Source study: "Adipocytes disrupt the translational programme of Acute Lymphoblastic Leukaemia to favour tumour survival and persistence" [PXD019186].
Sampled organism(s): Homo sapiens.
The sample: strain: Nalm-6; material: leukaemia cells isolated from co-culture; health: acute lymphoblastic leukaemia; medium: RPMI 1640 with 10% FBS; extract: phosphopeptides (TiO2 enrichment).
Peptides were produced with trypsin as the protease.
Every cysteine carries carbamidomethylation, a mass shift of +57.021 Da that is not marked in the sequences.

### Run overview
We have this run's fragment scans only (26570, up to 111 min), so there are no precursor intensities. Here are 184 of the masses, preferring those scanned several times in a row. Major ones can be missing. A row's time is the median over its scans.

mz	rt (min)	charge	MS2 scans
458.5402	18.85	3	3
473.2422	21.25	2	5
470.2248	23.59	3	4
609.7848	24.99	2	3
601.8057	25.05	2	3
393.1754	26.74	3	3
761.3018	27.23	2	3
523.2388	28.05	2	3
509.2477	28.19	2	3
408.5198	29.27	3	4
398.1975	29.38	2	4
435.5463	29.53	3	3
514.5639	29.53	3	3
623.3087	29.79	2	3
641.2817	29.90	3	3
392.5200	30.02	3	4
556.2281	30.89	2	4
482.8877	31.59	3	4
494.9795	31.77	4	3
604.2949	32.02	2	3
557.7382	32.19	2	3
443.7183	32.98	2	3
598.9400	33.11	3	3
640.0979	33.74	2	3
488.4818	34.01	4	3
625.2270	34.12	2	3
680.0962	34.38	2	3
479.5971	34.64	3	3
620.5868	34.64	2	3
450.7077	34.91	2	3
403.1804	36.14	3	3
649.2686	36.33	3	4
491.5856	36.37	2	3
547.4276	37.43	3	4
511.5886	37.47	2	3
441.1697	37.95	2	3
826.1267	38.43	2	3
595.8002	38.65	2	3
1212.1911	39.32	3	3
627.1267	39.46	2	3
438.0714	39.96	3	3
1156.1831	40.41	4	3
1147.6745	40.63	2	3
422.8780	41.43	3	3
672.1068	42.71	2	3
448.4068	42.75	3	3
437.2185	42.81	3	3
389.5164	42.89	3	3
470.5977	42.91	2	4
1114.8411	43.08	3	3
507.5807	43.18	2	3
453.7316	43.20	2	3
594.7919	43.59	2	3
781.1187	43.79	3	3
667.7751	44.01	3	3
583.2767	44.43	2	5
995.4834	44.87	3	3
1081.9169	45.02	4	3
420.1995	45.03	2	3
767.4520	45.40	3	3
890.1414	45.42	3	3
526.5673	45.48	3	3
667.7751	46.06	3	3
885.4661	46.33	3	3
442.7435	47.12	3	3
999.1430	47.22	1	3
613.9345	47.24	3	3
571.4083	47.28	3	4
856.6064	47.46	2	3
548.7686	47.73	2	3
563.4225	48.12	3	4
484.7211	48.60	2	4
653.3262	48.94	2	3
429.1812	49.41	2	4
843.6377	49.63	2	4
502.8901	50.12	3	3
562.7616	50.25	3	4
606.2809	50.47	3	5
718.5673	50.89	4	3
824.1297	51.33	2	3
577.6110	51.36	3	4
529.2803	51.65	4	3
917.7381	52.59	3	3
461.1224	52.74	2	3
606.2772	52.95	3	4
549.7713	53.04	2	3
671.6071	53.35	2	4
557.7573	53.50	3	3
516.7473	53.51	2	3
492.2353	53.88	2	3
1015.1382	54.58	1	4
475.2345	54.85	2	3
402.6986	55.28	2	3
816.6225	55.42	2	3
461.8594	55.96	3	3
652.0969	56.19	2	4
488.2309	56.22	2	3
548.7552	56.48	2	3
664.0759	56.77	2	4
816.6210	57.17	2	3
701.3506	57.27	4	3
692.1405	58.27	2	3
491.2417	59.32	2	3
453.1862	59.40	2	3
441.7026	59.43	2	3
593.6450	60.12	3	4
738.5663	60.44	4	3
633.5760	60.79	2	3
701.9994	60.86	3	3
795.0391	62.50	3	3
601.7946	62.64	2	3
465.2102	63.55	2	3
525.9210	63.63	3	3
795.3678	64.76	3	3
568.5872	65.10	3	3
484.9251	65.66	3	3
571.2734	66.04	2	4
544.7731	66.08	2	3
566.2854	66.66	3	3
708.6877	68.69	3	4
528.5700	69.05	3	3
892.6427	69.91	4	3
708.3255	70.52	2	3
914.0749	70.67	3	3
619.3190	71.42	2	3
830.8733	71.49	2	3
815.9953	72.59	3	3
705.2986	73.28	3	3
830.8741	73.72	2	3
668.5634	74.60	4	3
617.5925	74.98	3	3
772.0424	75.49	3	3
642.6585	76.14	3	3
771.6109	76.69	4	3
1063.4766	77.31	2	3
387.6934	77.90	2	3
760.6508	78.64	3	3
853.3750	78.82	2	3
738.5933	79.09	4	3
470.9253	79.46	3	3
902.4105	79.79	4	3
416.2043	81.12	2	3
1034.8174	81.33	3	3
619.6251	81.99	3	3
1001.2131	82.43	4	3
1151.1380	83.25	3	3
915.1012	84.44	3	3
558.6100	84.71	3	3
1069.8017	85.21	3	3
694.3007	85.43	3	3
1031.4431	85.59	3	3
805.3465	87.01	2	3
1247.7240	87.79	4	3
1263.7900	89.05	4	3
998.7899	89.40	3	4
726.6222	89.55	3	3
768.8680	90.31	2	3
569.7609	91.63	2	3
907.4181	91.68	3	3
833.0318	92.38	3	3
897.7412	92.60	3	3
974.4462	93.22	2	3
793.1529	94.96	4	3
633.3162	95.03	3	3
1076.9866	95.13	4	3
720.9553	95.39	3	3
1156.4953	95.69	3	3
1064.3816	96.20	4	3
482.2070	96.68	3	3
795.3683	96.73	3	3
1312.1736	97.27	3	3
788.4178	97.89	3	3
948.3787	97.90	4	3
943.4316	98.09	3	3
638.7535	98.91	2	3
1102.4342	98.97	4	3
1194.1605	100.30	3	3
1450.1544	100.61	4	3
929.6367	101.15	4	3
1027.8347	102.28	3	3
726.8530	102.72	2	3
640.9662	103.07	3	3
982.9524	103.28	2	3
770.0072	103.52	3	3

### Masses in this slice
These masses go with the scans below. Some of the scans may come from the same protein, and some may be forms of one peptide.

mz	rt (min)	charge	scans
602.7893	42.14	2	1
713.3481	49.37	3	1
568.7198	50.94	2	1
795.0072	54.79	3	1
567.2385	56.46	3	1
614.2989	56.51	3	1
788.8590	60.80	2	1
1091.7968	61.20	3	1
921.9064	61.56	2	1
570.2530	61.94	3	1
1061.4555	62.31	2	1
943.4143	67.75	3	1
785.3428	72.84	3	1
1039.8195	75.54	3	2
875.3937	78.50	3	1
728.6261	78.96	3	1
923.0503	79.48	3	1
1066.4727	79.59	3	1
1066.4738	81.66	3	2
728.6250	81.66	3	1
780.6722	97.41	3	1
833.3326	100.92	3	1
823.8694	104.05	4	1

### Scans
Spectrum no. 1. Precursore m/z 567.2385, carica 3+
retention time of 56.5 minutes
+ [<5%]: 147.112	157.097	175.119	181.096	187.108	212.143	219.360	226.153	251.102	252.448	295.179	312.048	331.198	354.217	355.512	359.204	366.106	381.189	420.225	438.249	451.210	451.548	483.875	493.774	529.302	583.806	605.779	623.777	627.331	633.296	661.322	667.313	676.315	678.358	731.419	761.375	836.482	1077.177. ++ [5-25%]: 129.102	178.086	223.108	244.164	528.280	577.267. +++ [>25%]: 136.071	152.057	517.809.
Assignment: YSPTS(+79.97)PKYS(+79.97)PTSPK
Conf.: probable
From: DNA-directed RNA polymerase II subunit RPB1 (POLR2A, P24928)
Assignments: 129.102 (y1-H2O); 147.112 (y1); 157.097 (y3-H2O++); 223.108 (a2); 226.153 (y2-H2O); 244.164 (y2); 251.102 (b2); 331.198 (y3); 381.189 (y7-H3PO4++); 483.875 (y12+++); 493.774 (y9-H3PO4++); 529.302 (y5); 577.267 (y10-H3PO4++); 676.315 (y12-H3PO4++); 761.375 (y7-H3PO4)

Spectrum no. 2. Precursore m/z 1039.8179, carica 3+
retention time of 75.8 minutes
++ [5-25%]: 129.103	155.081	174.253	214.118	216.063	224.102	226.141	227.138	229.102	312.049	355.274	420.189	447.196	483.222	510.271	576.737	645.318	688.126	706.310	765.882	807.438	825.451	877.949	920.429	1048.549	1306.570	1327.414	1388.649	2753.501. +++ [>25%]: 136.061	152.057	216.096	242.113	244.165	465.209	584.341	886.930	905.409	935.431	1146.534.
Assignment: TNLTSQSSTTNLPGSPGSPGSPGSPGS(+79.97)PGSVPK
Conf.: likely
Also possible: TNLTSQSSTTNLPGSPGSPGSPGS(+79.97)PGSPGSVPK - unlikely
From: Serine/threonine-protein phosphatase 4 regulatory subunit 3A (PPP4R3A, Q6IN85)
Assignments (best match): 129.103 (y1-H2O); 155.081 (int(PG)); 216.096 (b2); 224.102 (int(PGS-H2O)); 227.138 (y2-NH3); 242.113 (int(PGS)); 244.165 (y2); 483.222 (int(PGSPGS)); 584.341 (y6); 645.318 (b6); 765.882 (y18-H3PO4++); 807.438 (y9-H3PO4); 905.409 (y9); 920.429 (b9); 935.431 (y21++); 1048.549 (y12-H3PO4); 1146.534 (y12)

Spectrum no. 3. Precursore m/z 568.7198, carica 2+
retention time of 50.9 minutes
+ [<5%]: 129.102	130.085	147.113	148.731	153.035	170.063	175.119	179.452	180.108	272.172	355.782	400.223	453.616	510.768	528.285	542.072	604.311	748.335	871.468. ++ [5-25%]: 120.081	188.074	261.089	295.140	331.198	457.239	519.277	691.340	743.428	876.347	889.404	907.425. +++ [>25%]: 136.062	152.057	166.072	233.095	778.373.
Assignment: MESSFGS(+79.97)PSK
Conf.: confident
From: Activating transcription factor 7-interacting protein 1 (ATF7IP, Q6VMQ6)
Assignments: 120.081 (imm. F); 129.102 (y1-H2O); 130.085 (y1-NH3); 147.113 (y1); 233.095 (a2); 261.089 (b2); 331.198 (y3); 400.223 (y4-H3PO4); 457.239 (y5-H3PO4); 604.311 (y6-H3PO4); 691.340 (y7-H3PO4); 778.373 (y8-H3PO4); 876.347 (y8); 907.425 (y9-H3PO4)

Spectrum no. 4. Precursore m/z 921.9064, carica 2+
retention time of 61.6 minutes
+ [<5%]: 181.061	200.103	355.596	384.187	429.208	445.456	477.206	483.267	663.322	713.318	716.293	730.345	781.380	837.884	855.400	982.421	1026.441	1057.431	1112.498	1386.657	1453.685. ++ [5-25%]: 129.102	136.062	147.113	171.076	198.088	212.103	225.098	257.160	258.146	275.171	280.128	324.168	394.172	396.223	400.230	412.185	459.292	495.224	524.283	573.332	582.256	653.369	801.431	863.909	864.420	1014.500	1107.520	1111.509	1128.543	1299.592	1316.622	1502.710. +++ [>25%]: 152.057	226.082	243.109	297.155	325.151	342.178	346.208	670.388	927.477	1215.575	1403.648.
Assignment: QNVSTSNSGS(+79.97)MPNLAQK
Conf.: likely
Also possible: QNVSTSNS(+79.97)GSMPNLAQK - unlikely
From: FERM domain-containing protein 4B (FRMD4B, Q9Y2L6)
Assignments (best match): 129.102 (y1-H2O); 147.113 (y1); 200.103 (int(AQ)); 212.103 (int(PN)); 225.098 (b2-H2O); 226.082 (b2-NH3); 243.109 (b2); 257.160 (y2-H2O); 258.146 (y2-NH3); 275.171 (y2); 324.168 (b3-H2O); 325.151 (b3-NH3); 342.178 (b3); 346.208 (y3); 396.223 (int(PNLA)); 412.185 (b4-NH3); 429.208 (b4); 459.292 (y4); 524.283 (int(PNLAQ)); 573.332 (y5); 670.388 (y6); 713.318 (b7-H2O); 801.431 (y7); 927.477 (y9-H3PO4); 1014.500 (y10-H3PO4); 1128.543 (y11-H3PO4); 1215.575 (y12-H3PO4); 1316.622 (y13-H3PO4); 1403.648 (y14-H3PO4)

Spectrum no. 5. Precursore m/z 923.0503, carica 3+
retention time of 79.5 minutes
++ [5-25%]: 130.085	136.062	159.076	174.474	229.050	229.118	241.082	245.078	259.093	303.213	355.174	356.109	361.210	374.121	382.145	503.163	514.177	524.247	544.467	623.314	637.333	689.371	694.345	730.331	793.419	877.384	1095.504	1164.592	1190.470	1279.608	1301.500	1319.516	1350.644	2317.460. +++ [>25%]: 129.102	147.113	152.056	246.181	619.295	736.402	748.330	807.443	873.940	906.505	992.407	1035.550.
Assignment: none found

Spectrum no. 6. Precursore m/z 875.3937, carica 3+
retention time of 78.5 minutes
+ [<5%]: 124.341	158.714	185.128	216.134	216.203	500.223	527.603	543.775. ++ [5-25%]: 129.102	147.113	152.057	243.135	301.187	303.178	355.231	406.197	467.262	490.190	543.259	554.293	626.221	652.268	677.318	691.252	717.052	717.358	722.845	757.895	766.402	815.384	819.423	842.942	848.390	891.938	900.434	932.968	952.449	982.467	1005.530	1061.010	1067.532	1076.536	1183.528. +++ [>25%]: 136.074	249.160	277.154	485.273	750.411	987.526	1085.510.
Assignment: YLEASYGLGQGSSKPAS(+79.97)PVS(+79.97)PSGPK
Conf.: likely
Also possible: YLEASYGLGQGSS(+79.97)KPASPVS(+79.97)PSGPK - unlikely
From: SH2 domain-containing protein 3C (SH2D3C, Q8N5H7)
Assignments (best match): 129.102 (y1-H2O); 136.074 (imm. Y); 147.113 (y1); 216.134 (int(SK)); 243.135 (int(LE)); 249.160 (a2); 277.154 (b2); 301.187 (y3); 406.197 (b3); 467.262 (y5-H2O); 485.273 (y5); 543.259 (y11-H3PO4++); 554.293 (y6-H3PO4); 652.268 (y6); 722.845 (y15-H3PO4++); 750.411 (y8-H3PO4); 815.384 (y17-H3PO4++); 848.390 (y8); 900.434 (y19-H3PO4++); 1061.010 (y22-H3PO4++); 1085.510 (y11-H3PO4)

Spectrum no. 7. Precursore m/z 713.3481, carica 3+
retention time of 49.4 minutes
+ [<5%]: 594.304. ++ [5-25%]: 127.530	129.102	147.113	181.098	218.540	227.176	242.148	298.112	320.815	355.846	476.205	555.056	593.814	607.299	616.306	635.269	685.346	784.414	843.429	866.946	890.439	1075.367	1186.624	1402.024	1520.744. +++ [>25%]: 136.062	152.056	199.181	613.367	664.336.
Assignment: LLQTTNNS(+79.97)PM(+15.99)NSKPQQIK
Conf.: likely
Also possible: LLQT(+79.97)TNNSPM(+15.99)NSKPQQIK - unlikely
From: GTP-binding protein 1 (GTPBP1, O00178)
Assignments (best match): 129.102 (y1-H2O); 147.113 (y1); 199.181 (a2); 227.176 (b2); 593.814 (y10++); 613.367 (y5); 685.346 (y12-H3PO4++); 1186.624 (y10)

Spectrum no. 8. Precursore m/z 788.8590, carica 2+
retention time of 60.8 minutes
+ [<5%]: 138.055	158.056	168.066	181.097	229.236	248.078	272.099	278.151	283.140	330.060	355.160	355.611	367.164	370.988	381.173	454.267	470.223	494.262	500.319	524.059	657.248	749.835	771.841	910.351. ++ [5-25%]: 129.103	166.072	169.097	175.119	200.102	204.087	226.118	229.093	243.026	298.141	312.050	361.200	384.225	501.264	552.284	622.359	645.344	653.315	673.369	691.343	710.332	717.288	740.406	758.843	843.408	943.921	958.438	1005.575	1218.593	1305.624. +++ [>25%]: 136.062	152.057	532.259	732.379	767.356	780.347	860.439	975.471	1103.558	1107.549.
Assignment: (+43.01)-NNSDKDQSLGNWR
Conf.: probable
From: Lamin-B2 (LMNB2, Q03252)
Assignments: 158.056 (b1); 175.119 (y1); 272.099 (b2); 361.200 (y2); 532.259 (y4); 552.284 (y9++); 645.344 (y5); 653.315 (y11++); 710.332 (y12++); 717.288 (b6); 732.379 (y6); 780.347 (p-NH3++); 843.408 (y7-NH3); 860.439 (y7); 958.438 (y8-NH3); 975.471 (y8); 1103.558 (y9); 1218.593 (y10); 1305.624 (y11)

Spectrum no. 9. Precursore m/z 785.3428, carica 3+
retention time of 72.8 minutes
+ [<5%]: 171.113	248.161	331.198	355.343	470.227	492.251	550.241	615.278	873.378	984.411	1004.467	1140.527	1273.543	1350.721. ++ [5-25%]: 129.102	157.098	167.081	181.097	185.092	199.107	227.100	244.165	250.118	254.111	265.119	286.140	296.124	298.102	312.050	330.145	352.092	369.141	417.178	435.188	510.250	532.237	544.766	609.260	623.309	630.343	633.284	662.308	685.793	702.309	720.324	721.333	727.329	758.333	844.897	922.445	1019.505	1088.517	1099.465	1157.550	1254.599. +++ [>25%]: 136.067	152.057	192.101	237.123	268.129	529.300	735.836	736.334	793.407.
Assignment: YTPTSPSYSPSS(+79.97)PEYTPTSPK
Conf.: probable
From: DNA-directed RNA polymerase II subunit RPB1 (POLR2A, P24928)
Assignments: 129.102 (y1-H2O); 157.098 (y3-H2O++); 237.123 (a2); 244.165 (y2); 265.119 (b2); 268.129 (int(PTS-H2O)); 286.140 (int(PTS)); 331.198 (y3); 352.092 (int(PSS(+79.97))); 435.188 (int(SPSY)); 470.227 (int(PTSPS)); 510.250 (y9++); 529.300 (y5); 532.237 (b5-H2O); 544.766 (y10-H3PO4++); 550.241 (b5); 630.343 (y6); 633.284 (int(PTSPSY)); 685.793 (y12++); 793.407 (y7); 922.445 (y8); 984.411 (b9); 1019.505 (y9); 1088.517 (y10-H3PO4); 1273.543 (y11)

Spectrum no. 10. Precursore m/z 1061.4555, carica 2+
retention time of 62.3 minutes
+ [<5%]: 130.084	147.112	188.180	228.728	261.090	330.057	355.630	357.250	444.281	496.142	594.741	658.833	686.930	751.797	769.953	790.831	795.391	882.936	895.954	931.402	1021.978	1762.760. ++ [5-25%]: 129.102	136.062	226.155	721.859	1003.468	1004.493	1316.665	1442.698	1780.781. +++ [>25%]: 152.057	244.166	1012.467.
Relative to scan 3, this peptide measures about 985.47 Da heavier. The peaks in common include scan 3's b2 and y1. Shifted by that mass: scan 3's y3 to 1316.665 (y12 here).
Assignment: MESSFGS(+79.97)PSKQESSESLPK
Conf.: confident
From: Activating transcription factor 7-interacting protein 1 (ATF7IP, Q6VMQ6)
Assignments: 129.102 (y1-H2O); 130.084 (y1-NH3); 147.112 (y1); 226.155 (y2-H2O); 244.166 (y2); 261.090 (b2); 357.250 (y3); 444.281 (y4); 658.833 (y12++); 721.859 (y14-H3PO4++); 790.831 (b15-H3PO4++); 795.391 (y15-H3PO4++); 931.402 (y17++); 1004.493 (y9); 1012.467 (p-H3PO4++); 1316.665 (y12); 1442.698 (y14-H3PO4); 1780.781 (b17-H3PO4)

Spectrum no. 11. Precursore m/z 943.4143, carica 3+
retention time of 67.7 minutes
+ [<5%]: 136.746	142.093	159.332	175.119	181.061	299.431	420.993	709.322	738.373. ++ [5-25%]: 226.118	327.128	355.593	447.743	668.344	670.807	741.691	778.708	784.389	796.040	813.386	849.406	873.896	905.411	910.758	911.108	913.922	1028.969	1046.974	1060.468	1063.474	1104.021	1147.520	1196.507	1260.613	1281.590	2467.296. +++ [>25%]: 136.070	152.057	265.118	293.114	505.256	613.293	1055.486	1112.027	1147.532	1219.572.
Assignment: YESQLS(+79.97)TNEEKVDTDDRTEGYLR
Conf.: likely
Also possible: YESQLST(+79.97)NEEKVDTDDRTEGYLR - unlikely
From: Zinc transporter ZIP6 (SLC39A6, Q13433)
Assignments (best match): 175.119 (y1); 265.118 (a2); 293.114 (b2); 447.743 (y7++); 505.256 (y8++); 613.293 (y10++); 670.807 (y11++); 738.373 (y6); 784.389 (y13++); 910.758 (p-H3PO4+++); 1055.486 (y18-H3PO4++); 1112.027 (y19-H3PO4++); 1219.572 (y21-H3PO4++)

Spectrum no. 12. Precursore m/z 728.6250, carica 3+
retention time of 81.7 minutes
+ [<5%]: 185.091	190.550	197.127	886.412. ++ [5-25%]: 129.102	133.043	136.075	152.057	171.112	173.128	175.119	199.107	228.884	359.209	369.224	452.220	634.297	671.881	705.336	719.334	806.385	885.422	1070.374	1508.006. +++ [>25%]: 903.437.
Assignment: TASDTDSS(+79.97)YCIPTAGMSPSR
Conf.: unlikely
Also possible: TASDTDS(+79.97)SYCIPTAGMSPSR - unlikely; TAS(+79.97)DTDSSYCIPTAGMSPSR - unlikely; T(+79.97)ASDTDSSYCIPTAGMSPSR - unlikely
From: GRB2-associated-binding protein 1 (GAB1, Q13480), if the peptide is right
Assignments (best match): 133.043 (imm. C(cam)); 136.075 (imm. Y); 171.112 (int(PT-CO)); 175.119 (y1); 185.091 (int(SP)); 199.107 (int(PT)); 359.209 (y3); 452.220 (y9++); 634.297 (y6); 705.336 (y7); 806.385 (y8); 885.422 (y9-H2O); 886.412 (y9-NH3); 903.437 (y9); 1070.374 (b10-H3PO4)

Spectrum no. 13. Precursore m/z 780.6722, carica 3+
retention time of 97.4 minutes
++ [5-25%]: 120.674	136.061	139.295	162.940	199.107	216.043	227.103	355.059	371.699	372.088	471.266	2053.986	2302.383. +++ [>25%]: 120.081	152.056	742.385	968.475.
Assignment: SAMDS(+79.97)PVPASMFAPEPSSPGAAR
Conf.: unlikely
Also possible: S(+79.97)AMDSPVPASMFAPEPSSPGAAR - unlikely; SAMDSPVPAS(+79.97)MFAPEPSSPGAAR - unlikely
From: GTP-binding protein 1 (GTPBP1, O00178), if the peptide is right
Assignments (best match): 120.081 (imm. F); 199.107 (int(PE-CO)); 227.103 (int(PE)); 371.699 (y8++); 471.266 (y5); 742.385 (y8); 968.475 (y10)

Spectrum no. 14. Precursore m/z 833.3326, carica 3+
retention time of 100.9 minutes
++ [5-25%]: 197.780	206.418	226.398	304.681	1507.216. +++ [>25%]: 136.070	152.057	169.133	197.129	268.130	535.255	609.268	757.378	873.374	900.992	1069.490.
Assignment: Y(+79.97)S(+79.97)PTSPTYSPTSPVYTPTS(+79.97)PK
Conf.: unlikely
Also possible: YS(+79.97)PTSPTYS(+79.97)PTSPVYTPT(+79.97)SPK - unlikely; YS(+79.97)PTS(+79.97)PTYSPTSPVYTPT(+79.97)SPK - unlikely
From: DNA-directed RNA polymerase II subunit RPB1 (POLR2A, P24928), if the peptide is right
Assignments (best match): 535.255 (y9++); 609.268 (y5); 873.374 (y7); 1069.490 (y9)

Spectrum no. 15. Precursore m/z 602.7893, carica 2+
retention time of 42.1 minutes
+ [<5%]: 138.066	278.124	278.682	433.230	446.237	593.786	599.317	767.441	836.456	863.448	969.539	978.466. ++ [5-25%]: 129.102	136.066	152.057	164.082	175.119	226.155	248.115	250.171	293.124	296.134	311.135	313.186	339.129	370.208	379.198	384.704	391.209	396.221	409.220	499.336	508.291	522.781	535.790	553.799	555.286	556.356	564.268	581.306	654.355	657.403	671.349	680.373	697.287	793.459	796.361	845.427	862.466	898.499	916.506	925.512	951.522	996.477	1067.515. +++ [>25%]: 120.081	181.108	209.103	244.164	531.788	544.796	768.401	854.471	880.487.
Assignment: HASLVGQTS(+79.97)PK
Conf.: probable
Also possible: HASLVGQT(+79.97)SPK - unlikely
From: Nucleolar protein 58 (NOP58, Q9Y2X3)
Assignments (best match): 129.102 (y1-H2O); 181.108 (a2); 209.103 (b2); 226.155 (y2-H2O); 244.164 (y2); 278.124 (b3-H2O); 296.134 (b3); 313.186 (y3-H3PO4); 391.209 (b4-H2O); 409.220 (b4); 508.291 (b5); 553.799 (p-H3PO4++); 593.786 (p-H2O++); 599.317 (y6-H3PO4); 697.287 (y6); 796.361 (y7); 898.499 (y9-H3PO4); 969.539 (y10-H3PO4); 978.466 (y9-H2O); 996.477 (y9); 1067.515 (y10)

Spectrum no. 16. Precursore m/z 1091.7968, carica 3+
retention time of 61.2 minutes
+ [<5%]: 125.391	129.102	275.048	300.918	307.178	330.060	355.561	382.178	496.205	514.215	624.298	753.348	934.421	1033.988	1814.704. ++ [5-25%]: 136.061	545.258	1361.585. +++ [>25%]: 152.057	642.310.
Assignment: ITETGAVKPTGECSGEQS(+79.97)PDTNYEPPGEDK
Conf.: unlikely
Also possible: ITETGAVKPTGECS(+79.97)GEQSPDTNYEPPGEDK - unlikely; ITET(+79.97)GAVKPTGECSGEQSPDTNYEPPGEDK - unlikely; IT(+79.97)ETGAVKPTGECSGEQSPDTNYEPPGEDK - unlikely
From: Centromere protein F (CENPF, P49454), if the peptide is right
Assignments (best match): 129.102 (y1-H2O); 496.205 (int(PPGED)); 545.258 (y5); 624.298 (y6-H2O); 642.310 (y6); 753.348 (y7-H2O); 934.421 (y8); 1361.585 (y12)

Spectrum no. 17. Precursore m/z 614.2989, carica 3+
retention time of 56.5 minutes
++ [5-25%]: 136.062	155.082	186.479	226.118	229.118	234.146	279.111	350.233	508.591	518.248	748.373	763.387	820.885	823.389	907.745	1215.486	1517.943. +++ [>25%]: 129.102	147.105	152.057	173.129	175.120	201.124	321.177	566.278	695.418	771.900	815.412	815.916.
Assignment: ISVGRLS(+79.97)PQQESSASSK
Conf.: confident
From: Zinc finger protein 40 (HIVEP1, P15822)
Assignments: 129.102 (y1-H2O); 173.129 (a2); 201.124 (b2); 226.118 (int(PQ)); 234.146 (y2); 321.177 (y3); 566.278 (y6); 695.418 (b7-H3PO4); 771.900 (y15-H3PO4++); 815.412 (y16-H3PO4++); 820.885 (y15++); 1215.486 (y11)

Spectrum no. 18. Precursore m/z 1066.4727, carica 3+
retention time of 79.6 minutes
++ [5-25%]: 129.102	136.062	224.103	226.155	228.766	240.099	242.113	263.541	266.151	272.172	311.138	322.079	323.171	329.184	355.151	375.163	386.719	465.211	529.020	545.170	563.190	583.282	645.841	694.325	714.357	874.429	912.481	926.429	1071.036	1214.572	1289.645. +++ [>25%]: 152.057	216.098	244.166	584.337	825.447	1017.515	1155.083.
Assignment: TNLTSQSSTTNLPGS(+79.97)PGSPGS(+79.97)PGSPGSPGSVPK
Conf.: possible
Also possible: TNLTSQSSTTNLPGSPGS(+79.97)PGS(+79.97)PGSPGSPGSVPK - unlikely
From: Serine/threonine-protein phosphatase 4 regulatory subunit 3A (PPP4R3A, Q6IN85), if the peptide is right
Assignments (best match): 129.102 (y1-H2O); 216.098 (b2); 224.103 (int(PGS-H2O)); 226.155 (y2-H2O); 242.113 (int(PGS)); 244.166 (y2); 322.079 (int(PGS(+79.97))); 329.184 (b3); 563.190 (int(PGS(+79.97)PGS)); 584.337 (y6); 694.325 (y15++); 825.447 (y9); 912.481 (y10); 926.429 (y21-H3PO4++); 1289.645 (y15-H3PO4)

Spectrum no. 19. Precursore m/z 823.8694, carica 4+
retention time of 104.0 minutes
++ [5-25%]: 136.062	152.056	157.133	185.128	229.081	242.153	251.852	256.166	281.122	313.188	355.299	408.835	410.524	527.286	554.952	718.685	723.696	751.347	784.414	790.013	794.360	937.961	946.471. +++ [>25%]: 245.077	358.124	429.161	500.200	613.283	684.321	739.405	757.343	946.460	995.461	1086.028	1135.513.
Assignment: (+42.01)-ADEAALALQPGGS(+79.97)PS(+79.97)AAGADREAASSPAGEPLR
Conf.: likely
Also possible: (+42.01)-ADEAALALQPGGS(+79.97)PSAAGADREAASS(+79.97)PAGEPLR - unlikely
From: NAD-dependent protein deacetylase sirtuin-1 (SIRT1, Q96EB6), if the peptide is right
Assignments (best match): 157.133 (int(AL-CO)); 185.128 (int(AL)); 229.081 (b2); 245.077 (int(DE)); 256.166 (int(AAL)); 313.188 (int(ALQ)); 358.124 (b3); 429.161 (b4); 500.200 (b5); 613.283 (b6); 684.321 (b7); 739.405 (y7); 790.013 (y24+++); 946.471 (y20-H3PO4++); 995.461 (y20++); 1135.513 (y24-H3PO4++)

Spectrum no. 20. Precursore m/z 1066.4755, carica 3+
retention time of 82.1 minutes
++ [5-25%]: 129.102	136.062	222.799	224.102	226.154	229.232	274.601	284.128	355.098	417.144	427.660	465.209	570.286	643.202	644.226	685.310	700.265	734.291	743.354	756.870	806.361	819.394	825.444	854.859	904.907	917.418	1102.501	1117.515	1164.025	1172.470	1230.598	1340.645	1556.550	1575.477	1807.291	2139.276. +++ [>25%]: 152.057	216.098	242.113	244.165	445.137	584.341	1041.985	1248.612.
Assignment: TNLTSQSSTTNLPGSPGSPGS(+79.97)PGS(+79.97)PGSPGSVPK
Conf.: probable
From: Serine/threonine-protein phosphatase 4 regulatory subunit 3A (PPP4R3A, Q6IN85)
Assignments: 129.102 (y1-H2O); 216.098 (b2); 224.102 (int(PGS-H2O)); 226.154 (y2-H2O); 242.113 (int(PGS)); 244.165 (y2); 584.341 (y6); 685.310 (y15-H3PO4++); 734.291 (y15++); 819.394 (b8); 825.444 (y9); 854.859 (y18++); 1117.515 (b11-H2O); 1230.598 (b12-H2O); 1248.612 (b12)

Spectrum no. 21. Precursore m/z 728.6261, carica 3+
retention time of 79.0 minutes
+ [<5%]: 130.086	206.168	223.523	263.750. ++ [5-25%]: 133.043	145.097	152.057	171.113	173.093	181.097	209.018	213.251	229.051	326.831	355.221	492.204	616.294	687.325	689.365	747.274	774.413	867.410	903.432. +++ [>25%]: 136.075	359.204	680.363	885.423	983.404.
Assignment: TASDTDSSYCIPTAGMS(+79.97)PSR
Conf.: probable
From: GRB2-associated-binding protein 1 (GAB1, Q13480)
Assignments: 133.043 (imm. C(cam)); 136.075 (imm. Y); 145.097 (a2); 173.093 (b2); 359.204 (y3); 492.204 (y9++); 616.294 (y6-H3PO4); 687.325 (y7-H3PO4); 747.274 (b8-H2O); 885.423 (y9-H3PO4); 983.404 (y9)

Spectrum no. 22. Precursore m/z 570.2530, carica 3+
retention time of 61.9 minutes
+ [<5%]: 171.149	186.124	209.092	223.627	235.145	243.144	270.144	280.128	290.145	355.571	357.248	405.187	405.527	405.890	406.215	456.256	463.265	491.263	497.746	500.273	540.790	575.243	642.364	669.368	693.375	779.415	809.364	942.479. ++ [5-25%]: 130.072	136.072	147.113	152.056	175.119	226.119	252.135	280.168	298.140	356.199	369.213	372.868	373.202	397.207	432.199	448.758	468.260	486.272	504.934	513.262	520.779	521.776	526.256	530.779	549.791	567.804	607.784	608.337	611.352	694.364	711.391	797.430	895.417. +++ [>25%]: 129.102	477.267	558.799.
Assignment: (-17.03)-QSVVYGGKS(+79.97)T(+79.97)IRDR
Conf.: confident
From: U4/U6 small nuclear ribonucleoprotein Prp31 (PRPF31, Q8WWY3)
Assignments: 175.119 (y1); 223.627 (y3++); 270.144 (a3); 280.128 (b3-H2O); 280.168 (y4++); 290.145 (y2); 298.140 (b3); 369.213 (a4); 397.207 (b4); 405.187 (y6-H3PO4++); 497.746 (y8-H3PO4++); 526.256 (y9-H3PO4++); 575.243 (y9++); 607.784 (y10-H3PO4++); 642.364 (y5-H3PO4); 809.364 (y6-H3PO4)

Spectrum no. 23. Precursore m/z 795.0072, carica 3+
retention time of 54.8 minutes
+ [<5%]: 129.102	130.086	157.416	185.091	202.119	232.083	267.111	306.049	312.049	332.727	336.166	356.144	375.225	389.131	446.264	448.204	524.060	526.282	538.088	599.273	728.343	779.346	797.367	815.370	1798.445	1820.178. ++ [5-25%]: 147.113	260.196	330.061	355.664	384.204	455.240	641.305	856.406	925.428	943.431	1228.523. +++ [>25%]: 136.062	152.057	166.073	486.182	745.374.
Assignment: FVHAADSSQSES(+79.97)PSQPSDADIK
Conf.: likely
Also possible: FVHAADSSQSESPS(+79.97)QPSDADIK - unlikely; FVHAADSSQS(+79.97)ESPSQPSDADIK - unlikely
From: Nuclear factor 1 A-type (NFIA, Q12857)
Assignments (best match): 129.102 (y1-H2O); 130.086 (y1-NH3); 147.113 (y1); 260.196 (y2); 355.664 (b7-H2O++); 375.225 (y3); 384.204 (b3); 389.131 (int(SDAD)); 446.264 (y4); 455.240 (b4); 486.182 (int(PSDAD)); 526.282 (b5); 599.273 (int(PSDADI)); 641.305 (b6); 728.343 (b7); 745.374 (y7); 797.367 (b8-H2O); 815.370 (b8); 856.406 (y8-NH3); 925.428 (b9-H2O); 943.431 (b9); 1228.523 (b12-H3PO4)

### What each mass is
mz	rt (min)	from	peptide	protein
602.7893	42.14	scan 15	HASLVGQTS(+79.97)PK (site uncertain)	NOP58
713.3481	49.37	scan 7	LLQTTNNS(+79.97)PM(+15.99)NSKPQQIK (site uncertain)	GTPBP1
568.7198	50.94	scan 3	MESSFGS(+79.97)PSK	ATF7IP
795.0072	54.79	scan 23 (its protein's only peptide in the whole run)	FVHAADSSQSES(+79.97)PSQPSDADIK (site uncertain)	NFIA (rests on one peptide)
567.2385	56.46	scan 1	YSPTS(+79.97)PKYS(+79.97)PTSPK	POLR2A
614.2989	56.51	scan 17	ISVGRLS(+79.97)PQQESSASSK	HIVEP1
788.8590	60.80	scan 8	(+43.01)-NNSDKDQSLGNWR	LMNB2
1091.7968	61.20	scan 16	ITETGAVKPTGECSGEQS(+79.97)PDTNYEPPGEDK (only a guess)	CENPF, if the peptide is right
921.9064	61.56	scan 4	QNVSTSNSGS(+79.97)MPNLAQK (site uncertain)	FRMD4B
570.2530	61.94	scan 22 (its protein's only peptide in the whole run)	(-17.03)-QSVVYGGKS(+79.97)T(+79.97)IRDR	PRPF31 (rests on one peptide)
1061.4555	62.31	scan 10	MESSFGS(+79.97)PSKQESSESLPK	ATF7IP
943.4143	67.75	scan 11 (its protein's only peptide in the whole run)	YESQLS(+79.97)TNEEKVDTDDRTEGYLR (site uncertain)	SLC39A6 (rests on one peptide)
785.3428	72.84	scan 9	YTPTSPSYSPSS(+79.97)PEYTPTSPK	POLR2A
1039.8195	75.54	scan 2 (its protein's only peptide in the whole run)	TNLTSQSSTTNLPGSPGSPGSPGSPGS(+79.97)PGSVPK (site uncertain)	PPP4R3A (rests on one peptide)
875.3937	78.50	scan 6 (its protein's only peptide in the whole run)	YLEASYGLGQGSSKPAS(+79.97)PVS(+79.97)PSGPK (site uncertain)	SH2D3C (rests on one peptide)
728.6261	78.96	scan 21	TASDTDSSYCIPTAGMS(+79.97)PSR	GAB1
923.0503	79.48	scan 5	not assigned	-
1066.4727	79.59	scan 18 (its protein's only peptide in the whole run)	TNLTSQSSTTNLPGS(+79.97)PGSPGS(+79.97)PGSPGSPGSVPK (only a guess)	PPP4R3A, if the peptide is right (rests on one peptide)
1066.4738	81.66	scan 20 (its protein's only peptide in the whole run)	TNLTSQSSTTNLPGSPGSPGS(+79.97)PGS(+79.97)PGSPGSVPK	PPP4R3A (rests on one peptide)
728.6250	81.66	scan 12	TASDTDSS(+79.97)YCIPTAGMSPSR (only a guess)	GAB1, if the peptide is right
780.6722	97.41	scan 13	SAMDS(+79.97)PVPASMFAPEPSSPGAAR (only a guess)	GTPBP1, if the peptide is right
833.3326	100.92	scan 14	Y(+79.97)S(+79.97)PTSPTYSPTSPVYTPTS(+79.97)PK (only a guess)	POLR2A, if the peptide is right
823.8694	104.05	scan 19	(+42.01)-ADEAALALQPGGS(+79.97)PS(+79.97)AAGADREAASSPAGEPLR (uncertain)	SIRT1, if the peptide is right

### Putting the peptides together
- Scans 1 and 9: 2 peptides of DNA-directed RNA polymerase II subunit RPB1 (POLR2A, P24928). These scans cover residues 1839-1873 of its 1970 residues. Scan 14 may belong here too.
- Scans 3 and 10: 2 peptides of Activating transcription factor 7-interacting protein 1 (ATF7IP, Q6VMQ6). These scans cover residues 471-489 of its 1270 residues.